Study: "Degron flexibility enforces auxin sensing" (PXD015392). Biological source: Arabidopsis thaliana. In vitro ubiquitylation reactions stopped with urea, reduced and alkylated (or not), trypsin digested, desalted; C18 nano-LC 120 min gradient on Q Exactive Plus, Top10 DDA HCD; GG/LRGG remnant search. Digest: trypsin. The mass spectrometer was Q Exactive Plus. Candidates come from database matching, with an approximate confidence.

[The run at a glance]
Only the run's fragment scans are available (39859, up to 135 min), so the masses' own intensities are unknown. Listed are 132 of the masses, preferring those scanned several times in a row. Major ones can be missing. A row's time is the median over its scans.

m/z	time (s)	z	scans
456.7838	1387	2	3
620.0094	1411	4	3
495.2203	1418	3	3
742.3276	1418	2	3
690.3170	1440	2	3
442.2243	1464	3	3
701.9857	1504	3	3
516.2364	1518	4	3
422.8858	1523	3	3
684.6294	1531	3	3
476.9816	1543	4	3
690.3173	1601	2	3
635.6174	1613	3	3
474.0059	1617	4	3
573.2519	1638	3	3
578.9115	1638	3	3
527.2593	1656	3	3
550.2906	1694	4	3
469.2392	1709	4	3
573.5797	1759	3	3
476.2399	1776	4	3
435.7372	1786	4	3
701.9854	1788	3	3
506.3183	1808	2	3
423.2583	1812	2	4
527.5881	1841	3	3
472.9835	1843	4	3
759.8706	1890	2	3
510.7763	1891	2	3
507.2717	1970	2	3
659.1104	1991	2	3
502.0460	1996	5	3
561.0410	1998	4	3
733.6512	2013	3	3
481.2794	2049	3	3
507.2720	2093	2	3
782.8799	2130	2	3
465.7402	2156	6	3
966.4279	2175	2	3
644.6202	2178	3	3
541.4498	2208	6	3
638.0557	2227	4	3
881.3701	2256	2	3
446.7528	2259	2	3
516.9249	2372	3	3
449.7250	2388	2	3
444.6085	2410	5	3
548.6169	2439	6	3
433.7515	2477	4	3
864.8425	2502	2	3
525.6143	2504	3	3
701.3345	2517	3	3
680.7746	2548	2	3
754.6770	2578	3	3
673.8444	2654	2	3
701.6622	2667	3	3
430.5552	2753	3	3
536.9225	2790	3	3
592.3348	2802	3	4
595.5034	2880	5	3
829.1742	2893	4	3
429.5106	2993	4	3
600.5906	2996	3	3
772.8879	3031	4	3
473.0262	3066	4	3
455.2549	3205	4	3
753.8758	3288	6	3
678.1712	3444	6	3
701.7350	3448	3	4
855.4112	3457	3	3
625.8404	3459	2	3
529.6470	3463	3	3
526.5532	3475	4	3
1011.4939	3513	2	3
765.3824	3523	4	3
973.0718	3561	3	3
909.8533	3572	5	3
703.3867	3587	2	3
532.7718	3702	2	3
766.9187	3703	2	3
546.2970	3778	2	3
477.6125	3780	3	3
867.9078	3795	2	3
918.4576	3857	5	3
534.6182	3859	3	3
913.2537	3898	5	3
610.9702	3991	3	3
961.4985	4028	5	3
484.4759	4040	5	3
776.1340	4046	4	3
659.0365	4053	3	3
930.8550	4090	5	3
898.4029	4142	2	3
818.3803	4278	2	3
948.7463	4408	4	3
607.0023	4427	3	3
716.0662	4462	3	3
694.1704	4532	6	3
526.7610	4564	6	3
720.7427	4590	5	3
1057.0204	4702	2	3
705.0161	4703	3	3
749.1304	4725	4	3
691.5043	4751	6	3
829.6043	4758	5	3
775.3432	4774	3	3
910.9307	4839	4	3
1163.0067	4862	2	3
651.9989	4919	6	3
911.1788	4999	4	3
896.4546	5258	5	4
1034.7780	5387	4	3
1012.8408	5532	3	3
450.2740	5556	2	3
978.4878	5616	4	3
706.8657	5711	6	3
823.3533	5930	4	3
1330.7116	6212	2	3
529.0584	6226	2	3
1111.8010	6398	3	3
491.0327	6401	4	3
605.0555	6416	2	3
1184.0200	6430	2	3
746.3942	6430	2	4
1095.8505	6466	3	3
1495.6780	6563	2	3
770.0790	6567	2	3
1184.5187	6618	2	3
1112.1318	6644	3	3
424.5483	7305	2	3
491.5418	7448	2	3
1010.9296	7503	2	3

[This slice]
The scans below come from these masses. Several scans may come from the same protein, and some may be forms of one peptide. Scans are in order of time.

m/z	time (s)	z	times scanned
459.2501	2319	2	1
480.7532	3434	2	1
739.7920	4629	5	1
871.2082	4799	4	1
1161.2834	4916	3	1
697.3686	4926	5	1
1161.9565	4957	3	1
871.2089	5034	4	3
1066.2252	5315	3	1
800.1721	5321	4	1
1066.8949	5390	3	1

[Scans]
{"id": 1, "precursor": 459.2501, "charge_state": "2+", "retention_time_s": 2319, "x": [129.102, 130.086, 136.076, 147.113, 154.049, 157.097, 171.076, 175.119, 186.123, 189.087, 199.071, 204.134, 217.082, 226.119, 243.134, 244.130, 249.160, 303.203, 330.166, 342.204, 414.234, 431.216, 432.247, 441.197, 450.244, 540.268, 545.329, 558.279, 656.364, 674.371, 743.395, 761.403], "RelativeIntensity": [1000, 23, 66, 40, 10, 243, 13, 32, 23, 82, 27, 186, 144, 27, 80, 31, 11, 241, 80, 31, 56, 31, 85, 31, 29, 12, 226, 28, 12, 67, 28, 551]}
Proposed peptide: GVSELEVGK
Reliability: 99%
Source protein: Auxin-responsive protein IAA12 (IAA12, Q38830)
Peaks accounted for: a2 (129.102), y7 (761.403), b2 (157.097), y3 (303.203), y5 (545.329), y2 (204.134), int. SE (217.082), y4 (432.247), int. SE-CO (189.087), int. SEL (330.166), int. EL (243.134), y6 (674.371), y4-H2O (414.234), y1 (147.113), b3 (244.130), int. LEV (342.204), parent-H2O++ (450.244), y7-H2O (743.395), b3-H2O (226.119), int. SE-H2O (199.071), y2-H2O (186.123), y1-NH3 (130.086), y6-H2O (656.364)

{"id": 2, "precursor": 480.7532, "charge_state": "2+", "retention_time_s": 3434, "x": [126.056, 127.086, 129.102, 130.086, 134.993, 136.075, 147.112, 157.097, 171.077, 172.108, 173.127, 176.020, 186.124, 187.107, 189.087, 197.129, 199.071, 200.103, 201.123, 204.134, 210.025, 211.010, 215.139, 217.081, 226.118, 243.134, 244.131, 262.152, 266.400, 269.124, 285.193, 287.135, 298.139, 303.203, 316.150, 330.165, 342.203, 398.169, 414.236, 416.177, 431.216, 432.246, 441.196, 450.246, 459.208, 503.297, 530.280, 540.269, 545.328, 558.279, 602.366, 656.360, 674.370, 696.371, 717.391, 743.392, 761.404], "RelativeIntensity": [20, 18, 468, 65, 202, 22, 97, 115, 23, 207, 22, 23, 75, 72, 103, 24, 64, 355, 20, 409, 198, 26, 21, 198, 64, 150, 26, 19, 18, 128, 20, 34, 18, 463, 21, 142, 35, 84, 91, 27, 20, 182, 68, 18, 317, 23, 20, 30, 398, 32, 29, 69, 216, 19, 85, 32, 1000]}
Relative to scan 1, this peptide measures about 43.01 Da heavier. Shared peaks include scan 1's y1, y2, y3, y4, y5, y6 and y7. Moved by the same mass: scan 1's b2 to 200.103, b3 to 287.135.
Proposed peptide: (carb)-GVSELEVGK
Reliability: 90%
Source protein: Auxin-responsive protein IAA12 (IAA12, Q38830)
Peaks accounted for: y7 (761.404), y1-H2O (129.102), y3 (303.203), y2 (204.134), y5 (545.328), b2 (200.103), int. SELE (459.208), y6 (674.370), a2 (172.108), int. SE (217.081), y4 (432.246), int. EL (243.134), int. SEL (330.165), b3-H2O (269.124), int. VG (157.097), int. SE-CO (189.087), y1 (147.112), y4-H2O (414.236), b4-H2O (398.169), y2-H2O (186.124), y2-NH3 (187.107), y6-H2O (656.360), y1-NH3 (130.086), int. SE-H2O (199.071), int. LEV (342.203), b3 (287.135), y7-H2O (743.392), b4 (416.177), int. EL-CO (215.139), int. VSE (316.150), y3-H2O (285.193), int. VSE-H2O (298.139)

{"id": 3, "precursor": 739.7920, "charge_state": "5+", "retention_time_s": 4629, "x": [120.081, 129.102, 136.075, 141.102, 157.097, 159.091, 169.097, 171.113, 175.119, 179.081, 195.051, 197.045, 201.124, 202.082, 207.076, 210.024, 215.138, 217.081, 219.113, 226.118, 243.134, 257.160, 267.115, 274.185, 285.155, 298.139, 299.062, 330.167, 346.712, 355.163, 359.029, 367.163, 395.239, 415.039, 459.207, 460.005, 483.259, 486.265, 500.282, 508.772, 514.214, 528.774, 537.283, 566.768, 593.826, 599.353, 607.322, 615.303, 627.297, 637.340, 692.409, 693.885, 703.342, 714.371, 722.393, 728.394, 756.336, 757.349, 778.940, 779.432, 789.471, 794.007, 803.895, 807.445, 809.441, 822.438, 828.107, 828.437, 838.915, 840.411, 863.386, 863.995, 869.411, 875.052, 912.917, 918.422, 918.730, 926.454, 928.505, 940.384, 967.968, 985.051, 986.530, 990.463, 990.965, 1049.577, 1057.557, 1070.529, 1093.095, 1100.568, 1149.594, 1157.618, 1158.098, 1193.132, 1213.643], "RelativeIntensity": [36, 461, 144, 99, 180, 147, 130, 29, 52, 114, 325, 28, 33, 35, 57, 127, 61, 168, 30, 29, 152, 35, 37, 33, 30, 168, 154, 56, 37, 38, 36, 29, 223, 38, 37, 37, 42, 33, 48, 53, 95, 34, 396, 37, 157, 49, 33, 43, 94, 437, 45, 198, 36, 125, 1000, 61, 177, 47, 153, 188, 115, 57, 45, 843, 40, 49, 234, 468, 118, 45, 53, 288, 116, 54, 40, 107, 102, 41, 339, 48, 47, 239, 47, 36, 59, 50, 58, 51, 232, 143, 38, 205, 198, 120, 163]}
Proposed peptide: GVSELEVGKSNLPAESELELGLGLSLGGGAWKERGR
Reliability: 99%
Source protein: Auxin-responsive protein IAA12 (IAA12, Q38830)
Peaks accounted for: y14++ (722.393), y16++ (807.445), y24+++ iso1 (828.437), a2 (129.102), y12++ (637.340), y10++ (537.283), y18++ (928.505), y17++ (863.995), y19++ (985.051), y24+++ (828.107), y21++ (1093.095), y22++ (1157.618), y13++ (693.885), b2 (157.097), int. SE (217.081), int. PAE (298.139), b12 (1213.643), y11++ (593.826), y15++ (778.940), int. EL (243.134), imm. W (159.091), b11 (1100.568), int. PA (169.097), b7 (714.371), y23++ (1193.132), int. PA-CO (141.102), int. PAESE (514.214), int. PAESEL (627.297), y35^5 (728.394), int. EL-CO (215.138), int. SEL (330.167), y9++ (508.772), y1 (175.119), y20++ (1049.577), b10 (986.530), b6 (615.303), b4-H2O (355.163), int. SELE (459.207), int. SN (202.082), y10-NH3++ (528.774), b5 (486.265), int. LS (201.124), b12++ (607.322), int. LGGG (285.155), b3-H2O (226.118), int. LG (171.113)

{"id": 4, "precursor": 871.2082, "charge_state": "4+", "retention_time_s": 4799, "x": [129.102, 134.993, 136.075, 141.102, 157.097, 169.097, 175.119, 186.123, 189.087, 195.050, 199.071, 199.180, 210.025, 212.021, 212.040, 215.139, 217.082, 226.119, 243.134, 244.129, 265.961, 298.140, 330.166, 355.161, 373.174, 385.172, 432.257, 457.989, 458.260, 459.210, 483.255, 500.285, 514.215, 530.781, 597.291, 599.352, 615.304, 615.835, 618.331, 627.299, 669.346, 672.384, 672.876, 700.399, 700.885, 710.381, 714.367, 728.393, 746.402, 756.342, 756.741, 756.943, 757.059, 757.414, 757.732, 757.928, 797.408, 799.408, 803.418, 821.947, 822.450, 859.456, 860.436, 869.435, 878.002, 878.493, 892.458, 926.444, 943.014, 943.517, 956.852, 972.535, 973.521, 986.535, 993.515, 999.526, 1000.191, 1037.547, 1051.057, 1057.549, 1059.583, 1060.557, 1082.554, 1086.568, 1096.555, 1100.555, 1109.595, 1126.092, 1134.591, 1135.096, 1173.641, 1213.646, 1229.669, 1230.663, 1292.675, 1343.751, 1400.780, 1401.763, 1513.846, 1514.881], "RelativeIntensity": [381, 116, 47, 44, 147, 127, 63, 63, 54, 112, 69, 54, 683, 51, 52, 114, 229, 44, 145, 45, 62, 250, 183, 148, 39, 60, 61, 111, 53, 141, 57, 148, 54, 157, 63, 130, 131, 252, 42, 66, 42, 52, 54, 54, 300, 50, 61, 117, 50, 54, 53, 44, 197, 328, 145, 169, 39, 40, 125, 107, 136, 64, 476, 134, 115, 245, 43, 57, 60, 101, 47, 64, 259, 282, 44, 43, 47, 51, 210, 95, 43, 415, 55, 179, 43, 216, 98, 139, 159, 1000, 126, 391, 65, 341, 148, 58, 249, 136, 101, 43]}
Compared with scan 3, the neutral mass is about 213.12 Da lighter. The peaks in common include that scan's b2, b6, b7, b10, b11, b12 and y1. Shifted by that mass, divided by the ion's charge: that scan's y12++ to 530.781 (y10++ here), y14++ to 615.835 (y12++ here), y15++ to 672.384 (y13++ here), y16++ to 700.885 (y14++ here), y18++ to 821.947 (y16++ here).
Proposed peptide: GVSELEVGKSNLPAESELELGLGLSLGGGAWKER
Reliability: 99%
Source protein: Auxin-responsive protein IAA12 (IAA12, Q38830)
Peaks accounted for: y22++ (1135.096), y8 (860.436), y10 (1060.557), b12 (1213.646), a2 (129.102), y12 (1230.663), y15++ (757.414), y14++ (700.885), b10 (986.535), y9 (973.521), y12++ (615.835), int. PAE (298.140), y14 (1400.780), y17++ (878.493), int. SE (217.082), b11 (1100.555), y20++ (1051.057), y22+++ (757.059), int. SEL (330.166), y21++ (1086.568), y10++ (530.781), b13-H2O (1292.675), b4-H2O (355.161), b2 (157.097), int. EL (243.134), int. SELE (459.210), y22-H2O++ (1126.092), y16++ iso1 (822.450), b6 (615.304), int. PA (169.097), y11 (1173.641), y7 (803.418), y6-H2O (728.393), int. EL-CO (215.139), y16++ (821.947), y18++ iso1 (943.517), y15 (1513.846), int. SE-H2O (199.071), int. PAESEL (627.299), y1 (175.119), int. GK (186.123), b6-H2O (597.291), y3 (432.257), b7 (714.367), y18++ (943.014), int. PAES (385.172), y13 (1343.751), b11-H2O (1082.554), int. PAESE (514.215), int. SE-CO (189.087), y13++ (672.384), y6 (746.402), b3 (244.129), int. PA-CO (141.102), b3-H2O (226.119), y29+++ (999.526), y4 (618.331), b16++ (799.408), b4 (373.174)

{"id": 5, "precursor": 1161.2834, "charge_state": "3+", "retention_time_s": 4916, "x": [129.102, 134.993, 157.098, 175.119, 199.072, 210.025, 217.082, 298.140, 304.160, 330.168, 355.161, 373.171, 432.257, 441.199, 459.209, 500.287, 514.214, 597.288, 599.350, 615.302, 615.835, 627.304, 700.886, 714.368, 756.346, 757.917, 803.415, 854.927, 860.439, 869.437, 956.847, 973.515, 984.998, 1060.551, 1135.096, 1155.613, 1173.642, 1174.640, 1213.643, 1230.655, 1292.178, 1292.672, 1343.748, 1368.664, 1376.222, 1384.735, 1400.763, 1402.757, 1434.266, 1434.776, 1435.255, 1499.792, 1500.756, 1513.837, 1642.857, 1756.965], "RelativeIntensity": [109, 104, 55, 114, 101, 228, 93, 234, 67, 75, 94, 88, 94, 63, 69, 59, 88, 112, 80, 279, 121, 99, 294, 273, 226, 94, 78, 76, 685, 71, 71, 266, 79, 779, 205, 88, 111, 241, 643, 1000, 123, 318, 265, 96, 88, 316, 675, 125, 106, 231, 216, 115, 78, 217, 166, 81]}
Same neutral mass as scan 4, in a different charge state, but 2 min later. Shared peaks include that scan's y11, y12, y12++, y13, y14, y14++, y15 and y22++.
Proposed peptide: GVSELEVGKSNLPAESELELGLGLSLGGGAWKER
Reliability: 90%
Source protein: Auxin-responsive protein IAA12 (IAA12, Q38830)
Peaks accounted for: y12 (1230.655), y10 (1060.551), y8 (860.439), y14 (1400.763), b12 (1213.643), b13-H2O (1292.672), y27++ (1384.735), y14++ (700.886), b6 (615.302), b7 (714.368), y9 (973.515), y13 (1343.748), int. PAE (298.140), y28++ iso1 (1434.776), y15 (1513.837), y22++ (1135.096), y25++ (1292.178), y12++ (615.835), y1 (175.119), b6-H2O (597.288), y11 (1173.642), a2 (129.102), y28++ (1434.266), int. SE-H2O (199.072), int. PAESEL (627.304), b4-H2O (355.161), y3 (432.257), int. SE (217.082), y27-NH3++ (1376.222), int. PAESE (514.214), parent-NH3+++ (1155.613), b4 (373.171), b19++ (984.998), y7 (803.415), b17-H2O++ (854.927), int. SEL (330.168), int. SELE (459.209), y2 (304.160), b2 (157.098)

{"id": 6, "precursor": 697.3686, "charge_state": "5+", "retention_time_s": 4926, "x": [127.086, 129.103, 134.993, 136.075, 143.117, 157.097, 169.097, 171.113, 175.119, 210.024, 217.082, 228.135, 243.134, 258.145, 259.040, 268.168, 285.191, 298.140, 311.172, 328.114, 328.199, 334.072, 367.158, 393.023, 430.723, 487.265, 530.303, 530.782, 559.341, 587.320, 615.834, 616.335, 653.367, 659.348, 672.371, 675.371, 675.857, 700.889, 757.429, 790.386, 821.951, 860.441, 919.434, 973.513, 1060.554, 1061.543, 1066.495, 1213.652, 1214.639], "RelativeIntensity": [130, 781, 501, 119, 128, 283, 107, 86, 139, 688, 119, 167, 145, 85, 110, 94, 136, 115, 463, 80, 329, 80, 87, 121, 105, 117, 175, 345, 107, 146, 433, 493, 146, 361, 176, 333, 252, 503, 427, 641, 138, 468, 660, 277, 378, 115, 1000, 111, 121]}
Proposed peptide: GVSELEVGKSNLPAESELELGLGLSLGGGAWKER with an M+1 precursor
Reliability: 85%
Source protein: Auxin-responsive protein IAA12 (IAA12, Q38830)
Peaks accounted for: a2 (129.103), y14++ (700.889), y12++ iso1 (616.335), y8 (860.441), y12++ (615.834), y15++ (757.429), y10 (1060.554), y10++ (530.782), b2 (157.097), y13++ (672.371), int. NL (228.135), y11++ (587.320), int. EL (243.134), y1 (175.119), y16++ (821.951), int. VGK (285.191), int. LG-CO (143.117), int. SE (217.082), y9++ (487.265), int. PAE (298.140), b12 (1213.652), int. PA (169.097), y8++ (430.723), int. LG (171.113), int. KE (258.145)

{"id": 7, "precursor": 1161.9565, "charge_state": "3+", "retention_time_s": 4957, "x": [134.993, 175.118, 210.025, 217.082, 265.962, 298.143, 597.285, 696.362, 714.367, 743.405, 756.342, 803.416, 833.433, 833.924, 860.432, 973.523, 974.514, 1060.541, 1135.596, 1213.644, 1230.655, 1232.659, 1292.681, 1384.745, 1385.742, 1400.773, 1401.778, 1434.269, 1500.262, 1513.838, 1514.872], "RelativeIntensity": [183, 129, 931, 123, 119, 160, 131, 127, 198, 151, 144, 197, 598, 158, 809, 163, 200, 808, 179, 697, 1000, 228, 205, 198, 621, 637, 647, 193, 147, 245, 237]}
Proposed peptide: GVSELEVGKSNLPAESELELGLGLSLGGGAWKER with an M+2 precursor
Reliability: 90%
Source protein: Auxin-responsive protein IAA12 (IAA12, Q38830)
Peaks accounted for: y12 (1230.655), y8 (860.432), y10 (1060.541), b12 (1213.644), y14 iso1 (1401.778), y14 (1400.773), y15 (1513.838), b13-H2O (1292.681), b7 (714.367), y27++ (1384.745), y7 (803.416), y28++ (1434.269), y9 (973.523), b6-H2O (597.285), y1 (175.118), b7-H2O (696.362), int. SE (217.082)

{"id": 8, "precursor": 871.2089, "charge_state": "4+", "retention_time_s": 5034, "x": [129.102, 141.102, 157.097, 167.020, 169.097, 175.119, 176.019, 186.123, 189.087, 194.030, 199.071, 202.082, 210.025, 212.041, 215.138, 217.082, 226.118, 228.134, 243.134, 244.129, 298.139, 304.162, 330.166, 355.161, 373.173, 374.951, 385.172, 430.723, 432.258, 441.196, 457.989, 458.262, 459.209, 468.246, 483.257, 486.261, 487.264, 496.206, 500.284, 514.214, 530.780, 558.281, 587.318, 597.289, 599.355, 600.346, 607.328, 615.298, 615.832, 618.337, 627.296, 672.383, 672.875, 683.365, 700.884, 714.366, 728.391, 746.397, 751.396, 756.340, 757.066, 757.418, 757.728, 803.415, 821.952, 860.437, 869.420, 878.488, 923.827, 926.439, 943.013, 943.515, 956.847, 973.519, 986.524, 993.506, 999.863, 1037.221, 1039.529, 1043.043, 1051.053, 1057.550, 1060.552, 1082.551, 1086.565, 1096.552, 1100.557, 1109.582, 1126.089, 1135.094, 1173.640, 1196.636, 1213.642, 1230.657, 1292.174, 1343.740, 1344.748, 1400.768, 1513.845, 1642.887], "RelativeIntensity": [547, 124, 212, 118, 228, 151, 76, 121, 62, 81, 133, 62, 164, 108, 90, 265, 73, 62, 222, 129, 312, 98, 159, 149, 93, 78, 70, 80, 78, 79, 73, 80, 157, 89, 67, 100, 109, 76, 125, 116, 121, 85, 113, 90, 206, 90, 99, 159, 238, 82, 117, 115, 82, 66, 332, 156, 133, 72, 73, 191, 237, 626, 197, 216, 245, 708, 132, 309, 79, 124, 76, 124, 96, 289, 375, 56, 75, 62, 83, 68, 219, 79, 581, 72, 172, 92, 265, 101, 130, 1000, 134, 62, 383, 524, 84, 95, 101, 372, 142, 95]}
The same precursor as scan 4, but 4 min later. Shared peaks include that scan's y15++, y16++, y17++, y18++, y20++, y21++, y22++ and y22+++.
Proposed peptide: GVSELEVGKSNLPAESELELGLGLSLGGGAWKER
Reliability: 99%
Source protein: Auxin-responsive protein IAA12 (IAA12, Q38830)
Peaks accounted for: y22++ (1135.094), y8 (860.437), y15++ (757.418), y10 (1060.552), a2 (129.102), y12 (1230.657), b12 (1213.642), b10 (986.524), y14 (1400.768), y14++ (700.884), int. PAE (298.139), y17++ (878.488), y9 (973.519), int. SE (217.082), b11 (1100.557), y16++ (821.952), y12++ (615.832), y22+++ (757.066), int. PA (169.097), int. EL (243.134), y20++ (1051.053), y7 (803.415), b2 (157.097), y21++ (1086.565), int. SEL (330.166), b6 (615.298), int. SELE (459.209), b7 (714.366), y1 (175.119), b4-H2O (355.161), y15 (1513.845), y11 (1173.640), int. SE-H2O (199.071), y6-H2O (728.391), y22-H2O++ (1126.089), b3 (244.129), int. PA-CO (141.102), y18++ iso1 (943.515), y10++ (530.780), int. GK (186.123), int. PAESEL (627.296), int. PAESE (514.214), y13++ (672.383), y11++ (587.318), y9++ (487.264), y13 iso1 (1344.748), b5 (486.261), b12++ (607.328), y2 (304.162), y13 (1343.740), y16 (1642.887), b4 (373.173), b6-H2O (597.289), int. EL-CO (215.138), b5-H2O (468.246), y25++ (1292.174), y4 (618.337), y8++ (430.723), a5 (458.262), y3 (432.258), y18++ (943.013), b3-H2O (226.118), b11-H2O (1082.551), y6 (746.397), int. PAES (385.172), int. SE-CO (189.087), int. NL (228.134), y30+++ (1037.221), int. SN (202.082)

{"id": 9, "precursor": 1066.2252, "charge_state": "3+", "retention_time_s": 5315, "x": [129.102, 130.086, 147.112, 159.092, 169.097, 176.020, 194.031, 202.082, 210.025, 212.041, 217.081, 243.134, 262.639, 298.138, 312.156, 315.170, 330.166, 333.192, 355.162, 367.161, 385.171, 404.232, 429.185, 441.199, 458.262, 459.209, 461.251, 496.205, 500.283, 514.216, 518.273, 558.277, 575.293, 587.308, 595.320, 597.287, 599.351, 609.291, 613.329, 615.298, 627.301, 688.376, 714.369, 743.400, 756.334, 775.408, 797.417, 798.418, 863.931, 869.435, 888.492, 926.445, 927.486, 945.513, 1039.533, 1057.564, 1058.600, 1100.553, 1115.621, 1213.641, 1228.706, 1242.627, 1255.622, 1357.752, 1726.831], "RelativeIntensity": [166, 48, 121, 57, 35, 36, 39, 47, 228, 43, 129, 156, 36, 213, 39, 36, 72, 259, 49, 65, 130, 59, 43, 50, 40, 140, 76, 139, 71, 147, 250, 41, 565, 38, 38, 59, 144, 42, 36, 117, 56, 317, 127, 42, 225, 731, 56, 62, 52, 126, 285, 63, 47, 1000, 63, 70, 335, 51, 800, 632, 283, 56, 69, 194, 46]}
Relative to scan 4, this peptide measures about 285.15 Da lighter. The peaks in common include scan 4's b6, b7, b11 and b12. Moved by the same mass: that scan's y3 to 147.112 (y1 here), y6 to 461.251 (y4 here), y7 to 518.273 (y5 here), y8 to 575.293 (y6 here), y9 to 688.376 (y7 here).
Proposed peptide: GVSELEVGKSNLPAESELELGLGLSLGGGAWK
Reliability: 99%
Source protein: Auxin-responsive protein IAA12 (IAA12, Q38830)
Peaks accounted for: y10 (945.513), y12 (1115.621), y8 (775.408), b12 (1213.641), y6 (575.293), y11 (1058.600), y7 (688.376), y9 (888.492), y13 (1228.706), y2 (333.192), y5 (518.273), int. PAE (298.138), y14 (1357.752), a2 (129.102), int. EL (243.134), int. PAESE (514.216), int. SELE (459.209), int. PAES (385.171), int. SE (217.081), b7 (714.369), y1 (147.112), b6 (615.298), y4 (461.251), int. SEL (330.166), b6-H2O (597.287), y3 (404.232), imm. W (159.092), int. PAESEL (627.301), b17++ (863.931), b11 (1100.553), b4-H2O (355.162), y1-NH3 (130.086), int. SN (202.082), b17 (1726.831), int. SEL-H2O (312.156), int. PA (169.097)

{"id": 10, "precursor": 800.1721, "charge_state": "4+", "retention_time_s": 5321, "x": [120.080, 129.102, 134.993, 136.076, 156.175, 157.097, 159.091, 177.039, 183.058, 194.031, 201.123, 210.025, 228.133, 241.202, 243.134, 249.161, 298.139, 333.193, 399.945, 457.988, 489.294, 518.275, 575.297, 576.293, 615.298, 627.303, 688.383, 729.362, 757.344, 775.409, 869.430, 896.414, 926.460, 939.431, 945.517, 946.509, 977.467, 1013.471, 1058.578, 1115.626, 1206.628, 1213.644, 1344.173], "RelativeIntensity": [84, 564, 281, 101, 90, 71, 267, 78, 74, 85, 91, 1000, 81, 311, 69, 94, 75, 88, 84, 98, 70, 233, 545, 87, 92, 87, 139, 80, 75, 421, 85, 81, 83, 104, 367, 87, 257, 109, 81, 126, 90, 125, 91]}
Proposed peptide: GVSELEVGKSNLPAESELELGLGLSLGGGAWK with an M+1 precursor
Reliability: 90%
Source protein: Auxin-responsive protein IAA12 (IAA12, Q38830)
Peaks accounted for: a2 (129.102), y6 (575.297), y8 (775.409), y10 (945.517), imm. W (159.091), y5 (518.275), y7 (688.383), y12 (1115.626), b12 (1213.644), b6 (615.298), int. LS (201.123), y2 (333.193), int. PAESEL (627.303), int. NL (228.133), int. PAE (298.139), b2 (157.097), int. EL (243.134)

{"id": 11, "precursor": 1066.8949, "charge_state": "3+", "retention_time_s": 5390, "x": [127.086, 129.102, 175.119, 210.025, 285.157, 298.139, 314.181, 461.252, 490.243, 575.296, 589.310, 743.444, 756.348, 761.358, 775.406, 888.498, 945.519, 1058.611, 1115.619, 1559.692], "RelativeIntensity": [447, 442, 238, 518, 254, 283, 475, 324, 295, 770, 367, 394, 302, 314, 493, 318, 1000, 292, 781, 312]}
Proposed peptide: GVSELEVGKSNLPAESELELGLGLSLGGGAWK with an M+2 precursor
Reliability: 55%
Source protein: Auxin-responsive protein IAA12 (IAA12, Q38830), if the peptide is right
Peaks accounted for: y10 (945.519), y12 (1115.619), y6 (575.296), y8 (775.406), a2 (129.102), y4 (461.252), y9 (888.498), y11 (1058.611), int. PAE (298.139), int. LGGG (285.157)

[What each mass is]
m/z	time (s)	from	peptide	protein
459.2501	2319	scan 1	GVSELEVGK	IAA12
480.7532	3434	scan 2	(carb)-GVSELEVGK	IAA12
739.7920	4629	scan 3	GVSELEVGKSNLPAESELELGLGLSLGGGAWKERGR	IAA12
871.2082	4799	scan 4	GVSELEVGKSNLPAESELELGLGLSLGGGAWKER	IAA12
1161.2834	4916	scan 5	GVSELEVGKSNLPAESELELGLGLSLGGGAWKER	IAA12
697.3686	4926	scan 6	GVSELEVGKSNLPAESELELGLGLSLGGGAWKER with an M+1 precursor	IAA12
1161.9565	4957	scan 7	GVSELEVGKSNLPAESELELGLGLSLGGGAWKER with an M+2 precursor	IAA12
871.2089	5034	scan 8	GVSELEVGKSNLPAESELELGLGLSLGGGAWKER	IAA12
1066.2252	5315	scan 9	GVSELEVGKSNLPAESELELGLGLSLGGGAWK	IAA12
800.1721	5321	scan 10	GVSELEVGKSNLPAESELELGLGLSLGGGAWK with an M+1 precursor	IAA12
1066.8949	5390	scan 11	GVSELEVGKSNLPAESELELGLGLSLGGGAWK with an M+2 precursor (uncertain)	IAA12, if the peptide is right

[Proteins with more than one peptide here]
- Scans 1, 2, 3, 4, 5, 6, 7, 8, 9 and 10: 4 peptides of Auxin-responsive protein IAA12 (IAA12, Q38830). These scans cover residues 3-38 of its 239 residues. Scan 11 may belong here too.